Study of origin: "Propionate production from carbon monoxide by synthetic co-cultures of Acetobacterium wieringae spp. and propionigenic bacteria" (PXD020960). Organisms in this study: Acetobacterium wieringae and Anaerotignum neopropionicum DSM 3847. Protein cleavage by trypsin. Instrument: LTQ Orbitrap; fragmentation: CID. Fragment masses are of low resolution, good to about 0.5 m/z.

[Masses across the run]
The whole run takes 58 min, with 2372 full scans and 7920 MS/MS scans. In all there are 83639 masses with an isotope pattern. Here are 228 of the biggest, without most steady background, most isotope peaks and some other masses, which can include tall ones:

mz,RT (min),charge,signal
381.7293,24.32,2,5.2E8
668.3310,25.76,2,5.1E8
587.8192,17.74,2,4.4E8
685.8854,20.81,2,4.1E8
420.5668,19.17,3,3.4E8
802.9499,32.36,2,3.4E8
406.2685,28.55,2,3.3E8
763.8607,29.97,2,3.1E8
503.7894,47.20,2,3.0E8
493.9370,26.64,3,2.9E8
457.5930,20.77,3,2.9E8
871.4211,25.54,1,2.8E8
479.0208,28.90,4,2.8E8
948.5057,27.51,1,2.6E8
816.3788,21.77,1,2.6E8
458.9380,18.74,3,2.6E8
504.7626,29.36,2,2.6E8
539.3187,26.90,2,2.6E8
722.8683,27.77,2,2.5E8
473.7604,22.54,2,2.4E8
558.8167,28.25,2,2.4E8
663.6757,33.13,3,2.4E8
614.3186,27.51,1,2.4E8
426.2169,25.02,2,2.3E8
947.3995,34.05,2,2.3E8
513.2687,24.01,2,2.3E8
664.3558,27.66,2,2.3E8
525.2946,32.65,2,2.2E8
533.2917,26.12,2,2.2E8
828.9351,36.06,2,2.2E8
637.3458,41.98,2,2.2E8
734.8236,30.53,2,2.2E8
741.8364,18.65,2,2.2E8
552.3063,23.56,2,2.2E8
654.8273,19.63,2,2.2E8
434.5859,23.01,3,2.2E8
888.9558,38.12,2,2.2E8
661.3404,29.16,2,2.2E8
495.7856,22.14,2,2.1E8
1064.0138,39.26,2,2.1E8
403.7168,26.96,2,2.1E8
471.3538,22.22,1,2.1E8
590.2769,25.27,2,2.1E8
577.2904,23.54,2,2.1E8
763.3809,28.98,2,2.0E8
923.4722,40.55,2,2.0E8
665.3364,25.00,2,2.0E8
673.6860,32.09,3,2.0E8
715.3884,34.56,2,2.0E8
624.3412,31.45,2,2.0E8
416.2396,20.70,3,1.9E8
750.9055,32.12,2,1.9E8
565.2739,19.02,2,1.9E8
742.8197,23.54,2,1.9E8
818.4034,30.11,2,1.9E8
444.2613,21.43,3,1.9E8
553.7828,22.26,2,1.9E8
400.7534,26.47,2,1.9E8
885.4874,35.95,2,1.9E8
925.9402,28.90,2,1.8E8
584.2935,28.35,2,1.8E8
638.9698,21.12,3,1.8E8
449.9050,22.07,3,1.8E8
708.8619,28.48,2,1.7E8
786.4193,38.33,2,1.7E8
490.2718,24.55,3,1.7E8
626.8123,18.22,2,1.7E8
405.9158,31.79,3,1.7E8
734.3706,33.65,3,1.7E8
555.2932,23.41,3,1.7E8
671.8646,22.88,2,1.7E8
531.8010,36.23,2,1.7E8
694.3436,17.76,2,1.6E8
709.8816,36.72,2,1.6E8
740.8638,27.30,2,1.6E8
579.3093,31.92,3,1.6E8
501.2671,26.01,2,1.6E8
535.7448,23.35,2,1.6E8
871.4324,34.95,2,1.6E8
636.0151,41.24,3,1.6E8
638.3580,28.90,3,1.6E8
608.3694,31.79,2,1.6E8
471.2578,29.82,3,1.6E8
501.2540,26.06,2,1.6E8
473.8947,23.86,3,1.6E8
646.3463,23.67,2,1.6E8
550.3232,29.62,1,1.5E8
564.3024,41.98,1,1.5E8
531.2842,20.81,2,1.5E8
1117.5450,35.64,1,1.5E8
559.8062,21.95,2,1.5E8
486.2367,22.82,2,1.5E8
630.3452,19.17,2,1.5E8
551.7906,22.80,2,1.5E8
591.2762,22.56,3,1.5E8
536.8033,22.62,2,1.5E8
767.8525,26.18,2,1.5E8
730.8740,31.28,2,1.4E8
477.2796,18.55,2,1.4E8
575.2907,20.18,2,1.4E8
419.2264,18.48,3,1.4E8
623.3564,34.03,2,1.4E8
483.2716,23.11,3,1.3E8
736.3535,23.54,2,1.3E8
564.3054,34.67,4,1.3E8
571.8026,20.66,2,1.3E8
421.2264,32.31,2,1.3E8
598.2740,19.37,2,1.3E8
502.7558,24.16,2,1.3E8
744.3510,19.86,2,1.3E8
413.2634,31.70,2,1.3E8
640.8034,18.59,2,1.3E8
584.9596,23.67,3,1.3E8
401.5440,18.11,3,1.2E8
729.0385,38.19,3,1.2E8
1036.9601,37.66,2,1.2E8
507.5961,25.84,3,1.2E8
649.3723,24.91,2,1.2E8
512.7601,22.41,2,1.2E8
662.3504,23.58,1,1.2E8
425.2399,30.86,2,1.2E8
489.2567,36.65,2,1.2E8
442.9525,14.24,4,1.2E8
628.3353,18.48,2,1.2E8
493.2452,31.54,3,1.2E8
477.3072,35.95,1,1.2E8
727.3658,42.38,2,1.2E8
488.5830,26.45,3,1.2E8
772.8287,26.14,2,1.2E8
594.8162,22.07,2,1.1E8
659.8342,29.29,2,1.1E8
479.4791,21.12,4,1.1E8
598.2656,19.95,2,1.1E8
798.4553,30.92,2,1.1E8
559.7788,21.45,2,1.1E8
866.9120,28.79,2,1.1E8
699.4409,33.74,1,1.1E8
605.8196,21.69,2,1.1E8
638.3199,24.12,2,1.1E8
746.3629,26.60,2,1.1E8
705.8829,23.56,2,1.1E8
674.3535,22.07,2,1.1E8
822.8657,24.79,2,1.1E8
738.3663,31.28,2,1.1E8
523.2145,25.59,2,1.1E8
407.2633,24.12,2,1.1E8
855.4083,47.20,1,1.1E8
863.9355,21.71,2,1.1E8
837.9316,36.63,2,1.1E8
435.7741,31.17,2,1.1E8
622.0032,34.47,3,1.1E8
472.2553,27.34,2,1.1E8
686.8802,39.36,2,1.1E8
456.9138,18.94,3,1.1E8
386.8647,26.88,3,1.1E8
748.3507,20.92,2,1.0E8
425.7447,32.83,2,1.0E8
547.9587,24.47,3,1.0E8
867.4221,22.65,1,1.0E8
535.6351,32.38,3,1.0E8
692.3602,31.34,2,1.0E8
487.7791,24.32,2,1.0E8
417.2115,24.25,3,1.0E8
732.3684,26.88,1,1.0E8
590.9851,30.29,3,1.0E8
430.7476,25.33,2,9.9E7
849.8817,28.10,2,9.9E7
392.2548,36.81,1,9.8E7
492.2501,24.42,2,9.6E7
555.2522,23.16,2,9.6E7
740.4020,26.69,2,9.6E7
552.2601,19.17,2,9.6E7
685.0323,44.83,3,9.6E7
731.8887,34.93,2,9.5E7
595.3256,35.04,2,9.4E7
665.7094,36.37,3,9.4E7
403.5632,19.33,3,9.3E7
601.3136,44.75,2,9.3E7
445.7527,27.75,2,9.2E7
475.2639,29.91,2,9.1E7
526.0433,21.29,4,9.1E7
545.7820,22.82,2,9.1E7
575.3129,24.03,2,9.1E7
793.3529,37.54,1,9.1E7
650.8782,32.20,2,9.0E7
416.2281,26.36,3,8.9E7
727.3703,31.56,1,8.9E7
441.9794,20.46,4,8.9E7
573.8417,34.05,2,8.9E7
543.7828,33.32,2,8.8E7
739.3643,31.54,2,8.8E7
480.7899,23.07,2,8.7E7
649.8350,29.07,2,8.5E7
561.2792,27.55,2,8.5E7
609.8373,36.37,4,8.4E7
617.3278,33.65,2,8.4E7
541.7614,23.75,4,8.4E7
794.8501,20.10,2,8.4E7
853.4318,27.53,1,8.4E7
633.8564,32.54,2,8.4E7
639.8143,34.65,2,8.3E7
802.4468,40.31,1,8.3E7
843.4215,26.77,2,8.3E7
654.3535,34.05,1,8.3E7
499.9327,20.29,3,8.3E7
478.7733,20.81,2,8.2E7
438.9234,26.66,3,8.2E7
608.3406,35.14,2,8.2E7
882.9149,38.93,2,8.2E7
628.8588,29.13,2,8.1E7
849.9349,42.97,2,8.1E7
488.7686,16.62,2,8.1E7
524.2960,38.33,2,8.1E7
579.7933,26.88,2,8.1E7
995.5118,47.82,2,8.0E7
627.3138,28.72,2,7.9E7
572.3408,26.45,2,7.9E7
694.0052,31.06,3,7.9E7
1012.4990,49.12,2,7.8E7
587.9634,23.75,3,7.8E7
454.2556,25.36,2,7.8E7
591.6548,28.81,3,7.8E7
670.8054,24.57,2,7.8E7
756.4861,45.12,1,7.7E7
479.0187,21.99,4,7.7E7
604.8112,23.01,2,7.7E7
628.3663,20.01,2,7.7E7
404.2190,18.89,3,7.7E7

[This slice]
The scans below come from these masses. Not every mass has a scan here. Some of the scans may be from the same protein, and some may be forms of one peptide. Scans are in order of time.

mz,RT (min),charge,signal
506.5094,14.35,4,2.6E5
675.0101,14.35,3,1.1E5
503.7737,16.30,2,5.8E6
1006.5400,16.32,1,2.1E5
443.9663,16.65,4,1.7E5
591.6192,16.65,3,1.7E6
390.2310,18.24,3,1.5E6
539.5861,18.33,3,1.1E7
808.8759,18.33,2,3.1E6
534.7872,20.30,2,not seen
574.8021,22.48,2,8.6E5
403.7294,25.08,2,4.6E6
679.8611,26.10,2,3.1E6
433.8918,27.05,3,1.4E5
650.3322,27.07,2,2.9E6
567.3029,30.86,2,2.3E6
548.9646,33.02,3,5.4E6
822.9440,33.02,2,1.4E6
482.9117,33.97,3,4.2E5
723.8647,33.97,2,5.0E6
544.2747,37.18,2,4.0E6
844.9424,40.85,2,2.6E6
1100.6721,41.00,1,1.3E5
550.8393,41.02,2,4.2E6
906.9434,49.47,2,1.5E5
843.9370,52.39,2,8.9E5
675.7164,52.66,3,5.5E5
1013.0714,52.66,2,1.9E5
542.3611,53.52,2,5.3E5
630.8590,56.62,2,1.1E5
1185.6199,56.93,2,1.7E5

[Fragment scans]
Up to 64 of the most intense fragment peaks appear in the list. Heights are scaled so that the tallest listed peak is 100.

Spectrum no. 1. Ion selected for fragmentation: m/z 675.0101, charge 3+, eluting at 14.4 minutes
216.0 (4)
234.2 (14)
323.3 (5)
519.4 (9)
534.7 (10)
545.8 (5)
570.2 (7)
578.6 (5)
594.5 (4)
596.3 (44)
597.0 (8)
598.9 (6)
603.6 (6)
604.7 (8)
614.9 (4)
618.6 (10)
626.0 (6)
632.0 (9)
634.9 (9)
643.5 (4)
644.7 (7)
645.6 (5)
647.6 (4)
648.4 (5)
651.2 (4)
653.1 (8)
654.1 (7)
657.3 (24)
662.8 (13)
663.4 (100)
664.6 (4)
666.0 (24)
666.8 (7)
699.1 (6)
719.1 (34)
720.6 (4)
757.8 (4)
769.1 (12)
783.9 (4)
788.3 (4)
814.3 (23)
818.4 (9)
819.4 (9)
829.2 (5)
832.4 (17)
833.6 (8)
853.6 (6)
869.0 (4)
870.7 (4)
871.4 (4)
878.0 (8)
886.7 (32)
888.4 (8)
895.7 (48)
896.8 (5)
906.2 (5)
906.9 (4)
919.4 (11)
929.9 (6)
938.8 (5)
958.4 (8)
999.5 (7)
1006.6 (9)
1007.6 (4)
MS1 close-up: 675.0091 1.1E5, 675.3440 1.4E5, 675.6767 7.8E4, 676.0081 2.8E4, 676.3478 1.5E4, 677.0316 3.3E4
Possible sequences:
#1 ETQKTEDGKSTVTVAVDSK, probability 99%
From: Endo-1,4-beta-xylanase A (xynA1_7, A0A136WCH3, Anaerotignum neopropionicum)
Peak assignments:
mz,ion
234.2,y2
519.4,y5
596.3,y12(2+)
618.6,y6
653.1,b12(2+)
769.1,y15(2+)
814.3,b7-18
818.4,y8
832.4,b7
871.4,b8-18
886.7,b17-18(2+)
895.7,b17(2+)
919.4,y9
1006.6,y10
1007.6,y10 13C

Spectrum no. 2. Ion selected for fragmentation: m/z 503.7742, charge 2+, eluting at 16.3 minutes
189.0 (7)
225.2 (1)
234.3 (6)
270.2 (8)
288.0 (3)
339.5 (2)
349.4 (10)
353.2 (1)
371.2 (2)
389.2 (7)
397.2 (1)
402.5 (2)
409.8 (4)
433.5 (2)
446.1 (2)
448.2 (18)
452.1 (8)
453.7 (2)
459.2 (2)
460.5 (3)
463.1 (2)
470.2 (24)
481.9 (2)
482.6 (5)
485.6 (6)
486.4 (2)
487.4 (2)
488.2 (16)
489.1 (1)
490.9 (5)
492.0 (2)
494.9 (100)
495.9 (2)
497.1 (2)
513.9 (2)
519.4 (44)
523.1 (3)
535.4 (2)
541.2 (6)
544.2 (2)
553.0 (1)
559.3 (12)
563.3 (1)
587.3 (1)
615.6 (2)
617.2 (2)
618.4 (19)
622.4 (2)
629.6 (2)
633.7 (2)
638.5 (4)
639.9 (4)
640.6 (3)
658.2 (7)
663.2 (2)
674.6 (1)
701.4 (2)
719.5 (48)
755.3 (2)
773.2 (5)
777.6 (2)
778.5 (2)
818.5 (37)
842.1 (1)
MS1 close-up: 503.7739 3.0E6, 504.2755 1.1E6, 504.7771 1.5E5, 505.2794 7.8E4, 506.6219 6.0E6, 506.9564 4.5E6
Relative to scan 1, the neutral mass is about 1016.47 Da lighter. Recurring here: that scan's y2, y5, y6 and y8.
Possible sequences:
#1 STVTVAVDSK, probability 99%
From: Endo-1,4-beta-xylanase A (xynA1_7, A0A136WCH3, Anaerotignum neopropionicum)
Peak assignments:
mz,ion
189.0,b2
234.3,y2
270.2,b3-18
288.0,b3
349.4,y3
389.2,b4
409.8,y8(2+)
448.2,y4
470.2,b5-18
488.2,b5
489.1,b5 13C
494.9,precursor-18(2+)
519.4,y5
541.2,b6-18
559.3,b6
618.4,y6
658.2,b7
701.4,y7-18
719.5,y7
818.5,y8

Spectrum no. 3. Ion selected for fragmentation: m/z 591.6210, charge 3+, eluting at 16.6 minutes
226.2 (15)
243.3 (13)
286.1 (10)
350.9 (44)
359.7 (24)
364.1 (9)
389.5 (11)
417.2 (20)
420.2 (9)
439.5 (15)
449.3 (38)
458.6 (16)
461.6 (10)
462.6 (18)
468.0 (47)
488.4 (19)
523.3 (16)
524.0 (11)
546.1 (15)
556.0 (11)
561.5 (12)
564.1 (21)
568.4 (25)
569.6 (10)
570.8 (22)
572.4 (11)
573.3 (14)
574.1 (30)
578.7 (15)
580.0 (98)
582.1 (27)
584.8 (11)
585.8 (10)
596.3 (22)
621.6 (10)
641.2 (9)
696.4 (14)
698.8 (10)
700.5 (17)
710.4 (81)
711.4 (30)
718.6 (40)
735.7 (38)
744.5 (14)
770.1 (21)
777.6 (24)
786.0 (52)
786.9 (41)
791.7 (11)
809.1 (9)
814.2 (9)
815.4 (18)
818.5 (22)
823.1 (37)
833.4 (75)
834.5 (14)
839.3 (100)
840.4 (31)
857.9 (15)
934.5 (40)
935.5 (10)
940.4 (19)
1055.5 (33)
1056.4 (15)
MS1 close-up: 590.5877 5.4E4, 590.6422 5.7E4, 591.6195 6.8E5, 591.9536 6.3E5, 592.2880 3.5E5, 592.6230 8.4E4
Possible sequences:
#1 REYFNETDETVNKK, probability 99%
From: Triosephosphate isomerase (tpiA, A0ABY6HKB3, Acetobacterium wieringae)
Peak assignments:
mz,ion
286.1,b2
417.2,y7(2+)
420.2,b6(2+)
449.3,b3
468.0,y8(2+)
488.4,y4
596.3,b4
710.4,b5
711.4,b5 13C
718.6,y6
744.5,y12(2+)
809.1,y13(2+)
814.2,b13(2+)
833.4,y7
834.5,y7 13C
839.3,b6
840.4,b6 13C
934.5,y8
935.5,y8 13C
940.4,b7
1055.5,b8
1056.4,b8 13C

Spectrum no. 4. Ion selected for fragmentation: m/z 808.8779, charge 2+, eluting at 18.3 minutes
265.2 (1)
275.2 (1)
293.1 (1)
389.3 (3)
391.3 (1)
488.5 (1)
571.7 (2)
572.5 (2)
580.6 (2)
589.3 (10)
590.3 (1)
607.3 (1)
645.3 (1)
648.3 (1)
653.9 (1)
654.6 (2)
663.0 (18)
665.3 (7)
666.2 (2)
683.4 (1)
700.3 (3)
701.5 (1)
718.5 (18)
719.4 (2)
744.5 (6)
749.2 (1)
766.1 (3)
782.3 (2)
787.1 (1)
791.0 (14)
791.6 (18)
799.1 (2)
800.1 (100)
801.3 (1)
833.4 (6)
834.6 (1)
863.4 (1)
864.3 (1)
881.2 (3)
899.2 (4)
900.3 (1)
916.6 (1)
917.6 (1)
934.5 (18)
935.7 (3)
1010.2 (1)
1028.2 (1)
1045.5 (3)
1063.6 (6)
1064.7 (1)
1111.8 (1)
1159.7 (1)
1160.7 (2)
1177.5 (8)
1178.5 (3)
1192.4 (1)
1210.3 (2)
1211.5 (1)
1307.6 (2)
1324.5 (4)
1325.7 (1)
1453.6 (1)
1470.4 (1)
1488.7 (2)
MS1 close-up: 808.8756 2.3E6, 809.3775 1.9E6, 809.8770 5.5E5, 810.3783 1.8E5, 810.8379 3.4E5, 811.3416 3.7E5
Compared with scan 3, this peptide measures about 156.10 Da lighter. Shared peaks include that scan's y6, y7, y8 and y12(2+). Moved by the same mass: scan 3's b8 to 899.2 (b7 here).
Possible sequences:
#1 EYFNETDETVNKK, probability 99%
From: Triosephosphate isomerase (tpiA, A0ABY6HKB3, Acetobacterium wieringae)
Peak assignments:
mz,ion
389.3,y3
589.3,y5
590.3,y5 13C
663.0,y11(2+)
665.3,b5-18
700.3,y6-18
701.5,y6-18 13C
718.5,y6
719.4,y6 13C
744.5,y12(2+)
766.1,b6-18
800.1,precursor-18(2+)
833.4,y7
834.6,y7 13C
881.2,b7-18
899.2,b7
900.3,b7 13C
934.5,y8
1045.5,y9-18
1063.6,y9
1064.7,y9 13C
1160.7,y10-17
1177.5,y10
1178.5,y10 13C
1324.5,b11-18

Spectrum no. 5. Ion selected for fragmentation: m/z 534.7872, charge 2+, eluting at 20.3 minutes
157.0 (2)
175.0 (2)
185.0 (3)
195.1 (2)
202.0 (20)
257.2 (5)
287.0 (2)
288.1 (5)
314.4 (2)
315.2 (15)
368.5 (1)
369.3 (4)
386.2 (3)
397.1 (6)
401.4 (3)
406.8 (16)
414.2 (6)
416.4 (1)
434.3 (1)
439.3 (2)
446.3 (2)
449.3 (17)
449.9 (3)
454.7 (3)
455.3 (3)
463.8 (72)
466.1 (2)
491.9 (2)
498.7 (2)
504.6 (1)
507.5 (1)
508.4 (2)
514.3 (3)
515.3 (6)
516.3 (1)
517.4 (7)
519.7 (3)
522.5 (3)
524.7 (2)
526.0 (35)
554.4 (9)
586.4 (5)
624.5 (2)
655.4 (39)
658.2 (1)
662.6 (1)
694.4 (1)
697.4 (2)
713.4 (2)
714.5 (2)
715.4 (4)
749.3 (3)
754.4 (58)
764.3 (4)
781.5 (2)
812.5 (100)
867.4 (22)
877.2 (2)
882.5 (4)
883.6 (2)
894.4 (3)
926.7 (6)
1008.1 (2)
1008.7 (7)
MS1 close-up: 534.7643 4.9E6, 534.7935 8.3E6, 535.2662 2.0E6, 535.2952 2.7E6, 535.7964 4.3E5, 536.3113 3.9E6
Possible sequences: no peptide assigned

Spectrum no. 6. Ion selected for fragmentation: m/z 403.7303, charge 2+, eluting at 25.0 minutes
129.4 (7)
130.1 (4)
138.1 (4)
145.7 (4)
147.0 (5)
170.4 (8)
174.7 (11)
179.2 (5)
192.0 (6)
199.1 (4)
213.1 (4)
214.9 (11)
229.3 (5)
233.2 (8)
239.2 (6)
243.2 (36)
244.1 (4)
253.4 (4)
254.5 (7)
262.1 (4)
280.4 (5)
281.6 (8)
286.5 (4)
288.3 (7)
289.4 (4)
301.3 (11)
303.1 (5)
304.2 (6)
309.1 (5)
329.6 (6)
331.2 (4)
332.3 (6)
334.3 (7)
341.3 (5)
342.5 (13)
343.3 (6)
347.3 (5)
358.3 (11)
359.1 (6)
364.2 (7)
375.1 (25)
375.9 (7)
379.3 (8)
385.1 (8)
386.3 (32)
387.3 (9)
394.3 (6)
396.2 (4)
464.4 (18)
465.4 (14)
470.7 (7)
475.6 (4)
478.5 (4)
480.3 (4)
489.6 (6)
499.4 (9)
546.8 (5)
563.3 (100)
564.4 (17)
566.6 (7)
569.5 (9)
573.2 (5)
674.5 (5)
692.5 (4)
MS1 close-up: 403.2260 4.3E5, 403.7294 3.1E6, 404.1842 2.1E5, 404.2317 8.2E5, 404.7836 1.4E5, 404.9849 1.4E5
Possible sequences: no peptide assigned

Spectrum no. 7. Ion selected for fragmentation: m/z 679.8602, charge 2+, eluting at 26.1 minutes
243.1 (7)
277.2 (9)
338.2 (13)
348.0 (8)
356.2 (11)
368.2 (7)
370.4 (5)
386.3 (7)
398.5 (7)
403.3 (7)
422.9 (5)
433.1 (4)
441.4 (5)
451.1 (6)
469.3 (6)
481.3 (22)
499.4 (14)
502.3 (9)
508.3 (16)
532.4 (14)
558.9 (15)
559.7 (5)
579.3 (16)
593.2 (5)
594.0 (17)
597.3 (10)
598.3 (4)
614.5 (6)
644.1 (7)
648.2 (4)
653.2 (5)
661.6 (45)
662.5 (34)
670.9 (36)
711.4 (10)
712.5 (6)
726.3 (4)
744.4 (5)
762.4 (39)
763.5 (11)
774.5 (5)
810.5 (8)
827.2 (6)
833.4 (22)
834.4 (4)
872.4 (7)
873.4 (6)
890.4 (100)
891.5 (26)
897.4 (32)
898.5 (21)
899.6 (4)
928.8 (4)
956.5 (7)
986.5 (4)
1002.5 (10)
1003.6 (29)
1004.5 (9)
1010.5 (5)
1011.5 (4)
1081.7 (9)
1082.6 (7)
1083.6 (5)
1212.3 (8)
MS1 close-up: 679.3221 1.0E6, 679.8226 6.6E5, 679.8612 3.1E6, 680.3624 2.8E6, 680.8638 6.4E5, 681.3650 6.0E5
Possible sequences:
#1 ELLLGATEEQQK, probability 99%
From: Aminopeptidase 2 (CLNEO_05580, A0A136WIT3, Anaerotignum neopropionicum)
Peak assignments:
mz,ion
243.1,b2
338.2,b3-18
356.2,b3
386.3,y3-17
403.3,y3
441.4,a4
469.3,b4
502.3,y9(2+)
508.3,b5-18
532.4,y4
558.9,y10(2+)
579.3,b6-18
597.3,b6
598.3,b6 13C
661.6,y5
670.9,precursor-18(2+)
744.4,y6-18
762.4,y6
763.5,y6 13C
833.4,y7
834.4,y7 13C
872.4,y8-18
890.4,y8
891.5,y8 13C
956.5,b9
986.5,y9-17
1003.6,y9
1004.5,y9 13C

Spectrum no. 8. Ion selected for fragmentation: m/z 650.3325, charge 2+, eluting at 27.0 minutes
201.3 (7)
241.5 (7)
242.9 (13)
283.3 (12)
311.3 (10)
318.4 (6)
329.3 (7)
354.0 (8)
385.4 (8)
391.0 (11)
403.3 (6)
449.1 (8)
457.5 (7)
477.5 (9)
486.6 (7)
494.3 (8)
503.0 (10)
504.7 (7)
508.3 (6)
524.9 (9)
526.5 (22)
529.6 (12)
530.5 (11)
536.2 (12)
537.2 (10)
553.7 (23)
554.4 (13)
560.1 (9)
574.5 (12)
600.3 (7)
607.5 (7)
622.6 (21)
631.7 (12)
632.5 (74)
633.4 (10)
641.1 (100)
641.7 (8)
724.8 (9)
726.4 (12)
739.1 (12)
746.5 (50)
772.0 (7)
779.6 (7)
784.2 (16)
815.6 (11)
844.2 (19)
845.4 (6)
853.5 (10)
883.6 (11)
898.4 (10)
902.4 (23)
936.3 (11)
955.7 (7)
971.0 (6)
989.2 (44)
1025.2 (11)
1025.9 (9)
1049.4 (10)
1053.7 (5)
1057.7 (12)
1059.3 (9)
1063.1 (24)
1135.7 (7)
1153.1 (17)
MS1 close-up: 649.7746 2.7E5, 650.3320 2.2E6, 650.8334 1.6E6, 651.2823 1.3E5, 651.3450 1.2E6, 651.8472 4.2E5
Possible sequences:
#1 YFSGVTAADLQK, probability 99%
From: Peptidase M16 (FXB42_00345, A0A5D0WW53, Acetobacterium wieringae)
Peak assignments:
mz,ion
283.3,a2
311.3,b2
503.0,y4
536.2,b5-18
554.4,b5
574.5,y5
641.1,precursor-18(2+)
726.4,b7
746.5,y7
902.4,y9
989.2,y10
1135.7,b11-18

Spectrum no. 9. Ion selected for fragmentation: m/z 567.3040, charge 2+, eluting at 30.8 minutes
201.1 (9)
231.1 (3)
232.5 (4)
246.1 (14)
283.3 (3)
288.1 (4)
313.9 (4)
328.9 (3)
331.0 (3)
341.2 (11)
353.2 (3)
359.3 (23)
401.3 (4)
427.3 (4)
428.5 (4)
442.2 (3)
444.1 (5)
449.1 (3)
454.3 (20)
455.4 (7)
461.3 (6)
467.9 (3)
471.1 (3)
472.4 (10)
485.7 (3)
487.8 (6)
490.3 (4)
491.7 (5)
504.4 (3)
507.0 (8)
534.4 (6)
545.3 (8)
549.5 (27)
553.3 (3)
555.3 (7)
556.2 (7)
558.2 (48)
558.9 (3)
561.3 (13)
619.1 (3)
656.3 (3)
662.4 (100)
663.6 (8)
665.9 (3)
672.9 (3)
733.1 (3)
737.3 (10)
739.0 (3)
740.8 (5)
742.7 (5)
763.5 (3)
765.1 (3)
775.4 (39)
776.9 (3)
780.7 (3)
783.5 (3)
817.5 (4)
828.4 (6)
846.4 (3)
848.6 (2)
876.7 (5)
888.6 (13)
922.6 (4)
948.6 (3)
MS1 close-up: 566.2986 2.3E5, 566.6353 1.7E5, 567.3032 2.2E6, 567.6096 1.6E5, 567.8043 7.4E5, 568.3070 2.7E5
Possible sequences:
#1 MNLLTGSEIR, probability 99%
From: 2-aminoadipate transaminase (lysN_3, A0A136WI92, Anaerotignum neopropionicum)
Peak assignments:
mz,ion
246.1,b2
288.1,y2
341.2,b3-18
359.3,b3
454.3,b4-18
472.4,b4
504.4,y4
555.3,b5-18
558.2,precursor-18(2+)
561.3,y5
662.4,y6
663.6,y6 13C
775.4,y7
828.4,b8-18
846.4,b8
888.6,y8

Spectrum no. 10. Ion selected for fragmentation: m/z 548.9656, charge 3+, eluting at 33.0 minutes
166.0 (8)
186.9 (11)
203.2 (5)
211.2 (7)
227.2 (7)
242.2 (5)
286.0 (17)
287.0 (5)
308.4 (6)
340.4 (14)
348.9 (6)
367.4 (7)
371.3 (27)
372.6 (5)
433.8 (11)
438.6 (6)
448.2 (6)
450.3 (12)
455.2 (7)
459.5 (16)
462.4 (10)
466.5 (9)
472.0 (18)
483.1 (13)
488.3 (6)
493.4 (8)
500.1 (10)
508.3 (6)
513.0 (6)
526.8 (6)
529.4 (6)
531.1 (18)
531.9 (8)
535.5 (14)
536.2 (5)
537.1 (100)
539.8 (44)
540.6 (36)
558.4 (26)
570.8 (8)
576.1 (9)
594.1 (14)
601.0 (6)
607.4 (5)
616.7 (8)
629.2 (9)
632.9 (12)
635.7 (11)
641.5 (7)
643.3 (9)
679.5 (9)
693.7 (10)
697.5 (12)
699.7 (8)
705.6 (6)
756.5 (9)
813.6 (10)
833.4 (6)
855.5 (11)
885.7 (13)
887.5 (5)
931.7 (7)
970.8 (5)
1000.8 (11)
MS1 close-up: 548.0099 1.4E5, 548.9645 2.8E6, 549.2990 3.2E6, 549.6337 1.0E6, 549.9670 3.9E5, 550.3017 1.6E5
Possible sequences:
#1 ERDEILETTVAQLK, probability 99%
From: Peptidase M16 (FXB42_00345, A0A5D0WW53, Acetobacterium wieringae)
Peak assignments:
mz,ion
242.2,y2-18
371.3,y3-17
459.5,y4
535.5,b9-18(2+)
558.4,y5 or y10(2+)
594.1,b10(2+)
641.5,y6-18
643.3,b5
693.7,b12(2+)
756.5,b6
885.7,b7

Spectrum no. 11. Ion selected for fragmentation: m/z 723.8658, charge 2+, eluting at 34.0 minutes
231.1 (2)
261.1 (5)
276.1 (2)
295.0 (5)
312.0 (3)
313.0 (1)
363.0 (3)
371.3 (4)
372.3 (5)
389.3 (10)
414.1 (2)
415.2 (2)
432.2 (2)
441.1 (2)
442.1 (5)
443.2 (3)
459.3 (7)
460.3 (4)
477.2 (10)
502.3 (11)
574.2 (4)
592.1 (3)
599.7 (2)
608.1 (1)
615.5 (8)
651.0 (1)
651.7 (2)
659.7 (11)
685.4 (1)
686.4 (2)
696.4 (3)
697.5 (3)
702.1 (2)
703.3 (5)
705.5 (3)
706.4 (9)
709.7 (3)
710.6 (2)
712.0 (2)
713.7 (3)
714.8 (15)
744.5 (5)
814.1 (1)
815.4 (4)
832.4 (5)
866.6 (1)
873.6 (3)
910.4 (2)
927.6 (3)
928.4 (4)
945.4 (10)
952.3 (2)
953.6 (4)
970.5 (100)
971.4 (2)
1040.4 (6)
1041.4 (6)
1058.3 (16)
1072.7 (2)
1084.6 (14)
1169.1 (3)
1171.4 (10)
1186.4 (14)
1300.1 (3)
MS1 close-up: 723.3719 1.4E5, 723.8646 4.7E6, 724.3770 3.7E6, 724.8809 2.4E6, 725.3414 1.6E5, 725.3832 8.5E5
Possible sequences:
#1 GAFSNPEELLQNK, probability 99%
From: Peptidase M16 (FXB42_00345, A0A5D0WW53, Acetobacterium wieringae)
Peak assignments:
mz,ion
261.1,y2
276.1,b3
363.0,b4
389.3,y3
477.2,b5
502.3,y4
574.2,b6
615.5,y5
659.7,y11(2+)
703.3,b7
714.8,precursor-18(2+)
744.5,y6
815.4,b8-17
832.4,b8
928.4,b9-17
945.4,b9
970.5,y8
971.4,y8 13C
1058.3,b10
1084.6,y9
1171.4,y10
1186.4,b11

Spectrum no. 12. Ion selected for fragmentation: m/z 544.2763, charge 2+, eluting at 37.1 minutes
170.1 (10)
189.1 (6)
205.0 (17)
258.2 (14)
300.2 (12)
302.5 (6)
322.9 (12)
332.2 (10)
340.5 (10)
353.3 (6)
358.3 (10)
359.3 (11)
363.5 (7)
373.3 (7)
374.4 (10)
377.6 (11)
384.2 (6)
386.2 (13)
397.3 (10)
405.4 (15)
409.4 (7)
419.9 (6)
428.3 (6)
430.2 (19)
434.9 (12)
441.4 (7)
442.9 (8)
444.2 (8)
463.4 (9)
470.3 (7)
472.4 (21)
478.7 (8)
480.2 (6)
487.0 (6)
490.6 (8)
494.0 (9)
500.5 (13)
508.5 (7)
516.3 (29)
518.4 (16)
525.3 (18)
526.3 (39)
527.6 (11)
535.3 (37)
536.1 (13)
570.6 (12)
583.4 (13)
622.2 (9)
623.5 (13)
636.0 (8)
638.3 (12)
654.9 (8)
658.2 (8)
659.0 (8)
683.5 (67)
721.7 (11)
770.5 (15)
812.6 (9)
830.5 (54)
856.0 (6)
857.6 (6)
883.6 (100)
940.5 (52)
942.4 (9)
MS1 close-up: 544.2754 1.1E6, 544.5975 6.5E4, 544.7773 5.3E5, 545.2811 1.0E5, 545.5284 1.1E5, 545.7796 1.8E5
Possible sequences:
#1 SGLFLHDLGE, probability 99%
From: DUF1015 domain-containing protein (CLNEO_00460, A0A136WHE9, Anaerotignum neopropionicum)
Peak assignments:
mz,ion
205.0,y2
258.2,b3
300.2,y3-18
405.4,b4
472.4,y8(2+)
490.6,a5
518.4,b5
535.3,precursor-18(2+)
570.6,y5
683.5,y6
770.5,b7
812.6,y7-18
830.5,y7
883.6,b8
940.5,b9

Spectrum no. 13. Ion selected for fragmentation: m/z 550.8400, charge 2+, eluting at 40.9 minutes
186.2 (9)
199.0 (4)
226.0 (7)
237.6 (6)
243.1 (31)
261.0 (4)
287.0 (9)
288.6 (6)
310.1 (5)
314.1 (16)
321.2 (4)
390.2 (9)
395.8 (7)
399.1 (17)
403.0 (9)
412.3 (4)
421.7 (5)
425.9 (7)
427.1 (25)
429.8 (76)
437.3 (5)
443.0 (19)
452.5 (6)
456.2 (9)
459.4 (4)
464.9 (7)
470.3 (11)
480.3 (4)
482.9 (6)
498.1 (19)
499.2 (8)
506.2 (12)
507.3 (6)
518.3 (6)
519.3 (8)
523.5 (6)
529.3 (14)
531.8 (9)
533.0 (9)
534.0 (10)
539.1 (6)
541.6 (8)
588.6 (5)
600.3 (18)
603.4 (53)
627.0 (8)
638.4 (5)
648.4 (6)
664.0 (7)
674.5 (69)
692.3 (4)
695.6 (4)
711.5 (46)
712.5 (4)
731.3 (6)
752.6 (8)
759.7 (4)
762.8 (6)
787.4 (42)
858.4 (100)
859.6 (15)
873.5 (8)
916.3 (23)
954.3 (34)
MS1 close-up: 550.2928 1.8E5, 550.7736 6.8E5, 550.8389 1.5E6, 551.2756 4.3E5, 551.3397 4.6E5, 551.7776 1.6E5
Possible sequences:
#1 IAEIAFPLVK, probability 99%
From: Endo-1,4-beta-xylanase A (xynA1_7, A0A136WCH3, Anaerotignum neopropionicum)
Peak assignments:
mz,ion
314.1,b3
399.1,a4
427.1,b4
456.2,y4
498.1,b5
499.2,b5 13C
541.6,precursor-18(2+)
603.4,y5
674.5,y6
787.4,y7
916.3,y8
954.3,b9

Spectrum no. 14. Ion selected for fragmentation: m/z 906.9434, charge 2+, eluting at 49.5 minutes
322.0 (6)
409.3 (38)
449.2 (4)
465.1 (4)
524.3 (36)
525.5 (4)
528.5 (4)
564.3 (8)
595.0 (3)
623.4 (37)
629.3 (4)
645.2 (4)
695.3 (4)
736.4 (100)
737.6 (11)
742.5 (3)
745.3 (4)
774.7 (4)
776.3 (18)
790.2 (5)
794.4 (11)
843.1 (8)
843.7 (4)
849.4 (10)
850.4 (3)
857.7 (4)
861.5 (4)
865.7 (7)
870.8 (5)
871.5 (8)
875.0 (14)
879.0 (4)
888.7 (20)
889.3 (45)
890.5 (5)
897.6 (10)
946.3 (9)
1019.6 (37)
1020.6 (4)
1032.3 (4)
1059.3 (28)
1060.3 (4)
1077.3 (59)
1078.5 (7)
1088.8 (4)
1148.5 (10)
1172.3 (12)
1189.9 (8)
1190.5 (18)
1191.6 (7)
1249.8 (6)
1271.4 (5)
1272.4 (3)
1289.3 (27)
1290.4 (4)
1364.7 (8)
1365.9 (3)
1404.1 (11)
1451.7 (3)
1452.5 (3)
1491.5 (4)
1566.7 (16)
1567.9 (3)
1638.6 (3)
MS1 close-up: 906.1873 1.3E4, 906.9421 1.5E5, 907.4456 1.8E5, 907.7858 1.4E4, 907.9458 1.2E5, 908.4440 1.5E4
Possible sequences:
#1 VM[+15.9949]DSDTEIGILVDSFR, probability 99%
From: DUF1015 domain-containing protein (CLNEO_00460, A0A136WHE9, Anaerotignum neopropionicum)
Peak assignments:
mz,ion
322.0,y2
409.3,y3
449.2,b4
524.3,y4
564.3,b5
623.4,y5
736.4,y6
737.6,y6 13C
776.3,b7-18
794.4,b7
849.4,y7
850.4,y7 13C
857.7,y15(2+)
889.3,b8-18
890.5,b8-18 13C
897.6,precursor-18(2+)
946.3,b9-18
1019.6,y9
1020.6,y9 13C
1059.3,b10-18
1060.3,b10-18 13C
1077.3,b10
1148.5,y10
1190.5,b11
1191.6,b11 13C
1249.8,y11
1364.7,y12
1365.9,y12 13C
1451.7,y13
1452.5,y13 13C
1491.5,b14
1566.7,y14
1567.9,y14 13C
1638.6,b15

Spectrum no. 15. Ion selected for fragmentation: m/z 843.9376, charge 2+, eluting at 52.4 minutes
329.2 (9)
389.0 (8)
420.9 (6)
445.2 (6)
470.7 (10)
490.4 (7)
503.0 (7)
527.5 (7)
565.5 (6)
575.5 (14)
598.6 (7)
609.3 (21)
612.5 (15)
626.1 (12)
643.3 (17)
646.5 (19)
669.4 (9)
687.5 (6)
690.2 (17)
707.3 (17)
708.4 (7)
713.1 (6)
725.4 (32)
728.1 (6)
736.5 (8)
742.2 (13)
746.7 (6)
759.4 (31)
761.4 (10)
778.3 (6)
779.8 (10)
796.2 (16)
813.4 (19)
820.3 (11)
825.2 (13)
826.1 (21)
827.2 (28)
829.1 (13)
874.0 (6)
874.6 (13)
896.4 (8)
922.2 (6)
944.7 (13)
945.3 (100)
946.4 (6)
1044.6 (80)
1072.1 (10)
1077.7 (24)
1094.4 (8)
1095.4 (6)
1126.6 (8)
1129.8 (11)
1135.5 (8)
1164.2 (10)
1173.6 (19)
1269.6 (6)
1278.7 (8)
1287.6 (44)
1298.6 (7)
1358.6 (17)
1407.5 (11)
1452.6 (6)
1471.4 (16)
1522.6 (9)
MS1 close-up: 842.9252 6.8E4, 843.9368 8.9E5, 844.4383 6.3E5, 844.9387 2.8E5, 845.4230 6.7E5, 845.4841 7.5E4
Possible sequences:
#1 TNLANEVADLADEIAK, probability 90%
From: Sporulation initiation inhibitor protein Soj (soj_2, A0A136WJ40, Anaerotignum neopropionicum)
Peak assignments:
mz,ion
329.2,b3
575.5,y5
626.1,b6-17
643.3,b6
646.5,y6
725.4,b7-17
736.5,y14(2+)
742.2,b7
759.4,y7
813.4,b8
874.6,y8
945.3,y9
946.4,y9 13C
1044.6,y10
1094.4,b11-18
1173.6,y11
1269.6,y12-18
1287.6,y12
1358.6,y13
1452.6,b14-17

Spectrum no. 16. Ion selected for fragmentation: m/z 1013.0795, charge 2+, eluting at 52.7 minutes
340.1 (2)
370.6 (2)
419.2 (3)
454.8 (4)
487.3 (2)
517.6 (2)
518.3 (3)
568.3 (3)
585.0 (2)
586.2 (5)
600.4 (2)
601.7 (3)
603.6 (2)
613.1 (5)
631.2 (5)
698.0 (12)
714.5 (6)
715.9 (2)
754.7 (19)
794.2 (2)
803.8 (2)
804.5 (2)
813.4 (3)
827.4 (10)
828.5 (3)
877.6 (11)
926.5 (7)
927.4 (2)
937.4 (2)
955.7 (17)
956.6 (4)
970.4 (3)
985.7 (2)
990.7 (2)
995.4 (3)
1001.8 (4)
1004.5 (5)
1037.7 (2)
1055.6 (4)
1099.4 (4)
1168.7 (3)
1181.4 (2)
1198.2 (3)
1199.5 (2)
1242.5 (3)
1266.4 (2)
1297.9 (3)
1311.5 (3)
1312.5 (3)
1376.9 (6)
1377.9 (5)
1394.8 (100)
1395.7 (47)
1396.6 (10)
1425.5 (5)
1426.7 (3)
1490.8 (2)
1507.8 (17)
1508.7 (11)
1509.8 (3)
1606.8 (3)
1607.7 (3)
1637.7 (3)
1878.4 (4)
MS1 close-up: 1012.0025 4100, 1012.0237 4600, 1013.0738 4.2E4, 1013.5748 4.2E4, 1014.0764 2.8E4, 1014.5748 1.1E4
Possible sequences:
#1 DGVFVLPELEVLNPDKLK, probability 90%
From: Aminopeptidase 2 (CLNEO_05580, A0A136WIT3, Anaerotignum neopropionicum)
Peak assignments:
mz,ion
419.2,b4
518.3,b5
585.0,y10(2+)
600.4,y5
631.2,b6
698.0,y12(2+)
714.5,y6
754.7,y13(2+)
827.4,y7
828.5,y7 13C
877.6,y15(2+)
926.5,y8
927.4,y8 13C
955.7,y17(2+)
970.4,b9
1055.6,y9
1099.4,b10
1168.7,y10
1311.5,b12
1312.5,b12 13C
1394.8,y12
1395.7,y12 13C
1425.5,b13
1490.8,y13-17
1507.8,y13
1508.7,y13 13C
1606.8,y14
1607.7,y14 13C
1637.7,b15

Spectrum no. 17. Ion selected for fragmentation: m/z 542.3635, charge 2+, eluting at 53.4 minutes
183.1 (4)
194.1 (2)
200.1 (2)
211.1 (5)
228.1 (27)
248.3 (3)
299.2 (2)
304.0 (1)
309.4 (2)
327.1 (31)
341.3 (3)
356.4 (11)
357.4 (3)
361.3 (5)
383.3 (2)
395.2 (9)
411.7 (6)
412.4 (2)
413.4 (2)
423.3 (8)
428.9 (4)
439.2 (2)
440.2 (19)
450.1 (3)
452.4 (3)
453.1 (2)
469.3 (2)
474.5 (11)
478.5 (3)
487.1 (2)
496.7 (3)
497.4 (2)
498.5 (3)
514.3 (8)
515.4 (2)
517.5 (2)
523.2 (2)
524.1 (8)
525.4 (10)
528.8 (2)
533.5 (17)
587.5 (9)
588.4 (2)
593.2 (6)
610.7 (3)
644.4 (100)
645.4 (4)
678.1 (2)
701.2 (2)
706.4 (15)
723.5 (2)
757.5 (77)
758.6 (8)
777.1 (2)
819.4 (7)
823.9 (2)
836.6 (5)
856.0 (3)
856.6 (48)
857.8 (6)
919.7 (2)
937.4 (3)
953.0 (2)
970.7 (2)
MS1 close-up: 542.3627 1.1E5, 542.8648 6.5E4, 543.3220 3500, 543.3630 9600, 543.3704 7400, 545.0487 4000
Possible sequences:
#1 LNVLGLLLTK, probability 99%
From: Sporulation initiation inhibitor protein Soj (soj_2, A0A136WJ40, Anaerotignum neopropionicum)
Peak assignments:
mz,ion
211.1,b2-17
228.1,b2
248.3,y2
327.1,b3
361.3,y3
423.3,b4-17
428.9,y8(2+)
440.2,b4
474.5,y4
497.4,b5
533.5,precursor-18(2+)
587.5,y5
588.4,y5 13C
644.4,y6
645.4,y6 13C
706.4,b7-17
723.5,b7
757.5,y7
758.6,y7 13C
836.6,b8
856.6,y8
937.4,b9
970.7,y9

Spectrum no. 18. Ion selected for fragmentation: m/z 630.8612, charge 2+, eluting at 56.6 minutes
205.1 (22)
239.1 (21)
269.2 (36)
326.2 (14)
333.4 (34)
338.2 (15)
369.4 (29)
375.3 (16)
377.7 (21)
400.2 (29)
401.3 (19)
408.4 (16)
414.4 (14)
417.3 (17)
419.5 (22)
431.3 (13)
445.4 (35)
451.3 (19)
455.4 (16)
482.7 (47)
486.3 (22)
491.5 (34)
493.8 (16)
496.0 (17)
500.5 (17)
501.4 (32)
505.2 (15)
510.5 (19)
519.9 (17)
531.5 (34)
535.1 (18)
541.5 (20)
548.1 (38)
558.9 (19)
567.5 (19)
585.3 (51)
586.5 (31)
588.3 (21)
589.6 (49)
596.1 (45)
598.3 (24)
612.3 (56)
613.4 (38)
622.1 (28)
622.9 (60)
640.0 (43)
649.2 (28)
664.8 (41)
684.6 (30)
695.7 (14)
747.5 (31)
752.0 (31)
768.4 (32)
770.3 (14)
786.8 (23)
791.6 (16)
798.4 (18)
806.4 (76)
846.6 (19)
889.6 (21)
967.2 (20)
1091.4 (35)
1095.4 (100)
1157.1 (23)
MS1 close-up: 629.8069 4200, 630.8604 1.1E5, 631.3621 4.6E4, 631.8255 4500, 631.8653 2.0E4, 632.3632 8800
Possible sequences: no reliable match

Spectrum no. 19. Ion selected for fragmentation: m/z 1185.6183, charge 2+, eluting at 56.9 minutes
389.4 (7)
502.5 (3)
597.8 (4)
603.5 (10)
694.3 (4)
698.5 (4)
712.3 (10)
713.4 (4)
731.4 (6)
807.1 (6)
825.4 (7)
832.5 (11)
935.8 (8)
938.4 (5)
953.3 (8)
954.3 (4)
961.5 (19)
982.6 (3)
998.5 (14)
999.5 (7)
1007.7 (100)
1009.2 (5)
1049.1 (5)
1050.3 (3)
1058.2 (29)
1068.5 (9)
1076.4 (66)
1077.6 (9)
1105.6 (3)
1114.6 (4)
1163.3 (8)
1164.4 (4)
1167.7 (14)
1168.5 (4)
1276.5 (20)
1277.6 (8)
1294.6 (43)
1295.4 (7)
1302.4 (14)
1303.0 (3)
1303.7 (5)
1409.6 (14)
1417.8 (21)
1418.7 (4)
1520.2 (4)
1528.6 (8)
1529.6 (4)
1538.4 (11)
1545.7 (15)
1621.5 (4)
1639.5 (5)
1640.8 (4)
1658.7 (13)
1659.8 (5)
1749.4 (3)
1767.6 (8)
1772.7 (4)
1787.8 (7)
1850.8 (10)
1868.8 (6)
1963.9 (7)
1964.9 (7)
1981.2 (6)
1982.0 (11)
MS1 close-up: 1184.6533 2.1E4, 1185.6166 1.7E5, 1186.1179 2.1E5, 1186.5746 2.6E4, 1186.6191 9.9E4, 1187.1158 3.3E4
Possible sequences:
#1 AALTPEELQDLIDETQTLIEK, probability 99%
From: Peptidase M16 (FXB42_00345, A0A5D0WW53, Acetobacterium wieringae)
Peak assignments:
mz,ion
389.4,y3
502.5,y4
603.5,y5
694.3,b7-18
712.3,b7
731.4,y6
807.1,b8-18
825.4,b8
832.5,y7
953.3,b9
954.3,b9 13C
961.5,y8
998.5,y17-18(2+)
1007.7,y17(2+)
1049.1,y18-18(2+)
1050.3,b10-18
1058.2,y18(2+)
1068.5,b10
1076.4,y9
1077.6,y9 13C
1105.6,y19-18(2+)
1114.6,y19(2+)
1276.5,b12-18
1294.6,b12
1302.4,y11
1409.6,b13
1417.8,y12
1418.7,y12 13C
1528.6,y13-17
1529.6,y13-17 13C
1538.4,b14
1545.7,y13
1640.8,y14-18
1658.7,y14
1659.8,y14 13C
1767.6,b16
1787.8,y15
1850.8,b17-18
1868.8,b17
1963.9,b18-18
1982.0,b18

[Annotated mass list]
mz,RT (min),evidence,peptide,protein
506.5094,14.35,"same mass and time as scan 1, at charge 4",ETQKTEDGKSTVTVAVDSK,"Endo-1,4-beta-xylanase A (A0A136WCH3)"
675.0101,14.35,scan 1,ETQKTEDGKSTVTVAVDSK,"Endo-1,4-beta-xylanase A (A0A136WCH3)"
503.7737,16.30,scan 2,STVTVAVDSK,"Endo-1,4-beta-xylanase A (A0A136WCH3)"
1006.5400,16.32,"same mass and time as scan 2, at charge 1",STVTVAVDSK,"Endo-1,4-beta-xylanase A (A0A136WCH3)"
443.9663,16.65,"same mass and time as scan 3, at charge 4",REYFNETDETVNKK,tpiA
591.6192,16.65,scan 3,REYFNETDETVNKK,tpiA
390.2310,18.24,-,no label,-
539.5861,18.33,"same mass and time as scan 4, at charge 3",EYFNETDETVNKK,tpiA
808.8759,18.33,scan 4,EYFNETDETVNKK,tpiA
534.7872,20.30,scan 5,no label,-
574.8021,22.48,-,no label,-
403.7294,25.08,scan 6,no label,-
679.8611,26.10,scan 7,ELLLGATEEQQK,Aminopeptidase 2 (A0A136WIT3)
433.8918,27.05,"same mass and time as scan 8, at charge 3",YFSGVTAADLQK,Peptidase M16 (A0A5D0WW53)
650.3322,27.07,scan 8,YFSGVTAADLQK,Peptidase M16 (A0A5D0WW53)
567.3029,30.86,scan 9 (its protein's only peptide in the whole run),MNLLTGSEIR,2-aminoadipate transaminase (A0A136WI92) (rests on one peptide)
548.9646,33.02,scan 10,ERDEILETTVAQLK,Peptidase M16 (A0A5D0WW53)
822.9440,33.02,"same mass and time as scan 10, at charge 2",ERDEILETTVAQLK,Peptidase M16 (A0A5D0WW53)
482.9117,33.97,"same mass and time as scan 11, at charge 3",GAFSNPEELLQNK,Peptidase M16 (A0A5D0WW53)
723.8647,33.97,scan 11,GAFSNPEELLQNK,Peptidase M16 (A0A5D0WW53)
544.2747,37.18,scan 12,SGLFLHDLGE,DUF1015 domain-containing protein (A0A136WHE9)
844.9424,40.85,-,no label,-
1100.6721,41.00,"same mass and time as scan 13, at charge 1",IAEIAFPLVK,"Endo-1,4-beta-xylanase A (A0A136WCH3)"
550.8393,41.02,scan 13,IAEIAFPLVK,"Endo-1,4-beta-xylanase A (A0A136WCH3)"
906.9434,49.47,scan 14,VM[+15.9949]DSDTEIGILVDSFR,DUF1015 domain-containing protein (A0A136WHE9)
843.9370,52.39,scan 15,TNLANEVADLADEIAK,Sporulation initiation inhibitor protein Soj (A0A136WJ40)
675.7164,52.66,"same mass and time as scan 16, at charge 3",DGVFVLPELEVLNPDKLK,Aminopeptidase 2 (A0A136WIT3)
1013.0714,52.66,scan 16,DGVFVLPELEVLNPDKLK,Aminopeptidase 2 (A0A136WIT3)
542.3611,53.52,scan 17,LNVLGLLLTK,Sporulation initiation inhibitor protein Soj (A0A136WJ40)
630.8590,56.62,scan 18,no label,-
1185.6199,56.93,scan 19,AALTPEELQDLIDETQTLIEK,Peptidase M16 (A0A5D0WW53)

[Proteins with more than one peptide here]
- Scans 1, 2 and 13: 3 peptides of Endo-1,4-beta-xylanase A (xynA1_7, A0A136WCH3, Anaerotignum neopropionicum). These scans cover residues 149-158 and 770-788 of its 1179 residues.
- Scans 3 and 4: 2 peptides of Triosephosphate isomerase (tpiA, A0ABY6HKB3, Acetobacterium wieringae). These scans cover residues 98-111 of its 245 residues.
- Scans 7 and 16: 2 peptides of Aminopeptidase 2 (CLNEO_05580, A0A136WIT3, Anaerotignum neopropionicum). These scans cover residues 64-75 and 354-371 of its 371 residues.
- Scans 8, 10, 11 and 19: 4 peptides of Peptidase M16 (FXB42_00345, A0A5D0WW53, Acetobacterium wieringae). These scans cover residues 166-178, 483-503 and 907-932 of its 970 residues.
- Scans 12 and 14: 2 peptides of DUF1015 domain-containing protein (CLNEO_00460, A0A136WHE9, Anaerotignum neopropionicum). These scans cover residues 186-201 and 407-416 of its 416 residues.
- Scans 15 and 17: 2 peptides of Sporulation initiation inhibitor protein Soj (soj_2, A0A136WJ40, Anaerotignum neopropionicum). These scans cover residues 172-181 and 186-201 of its 262 residues.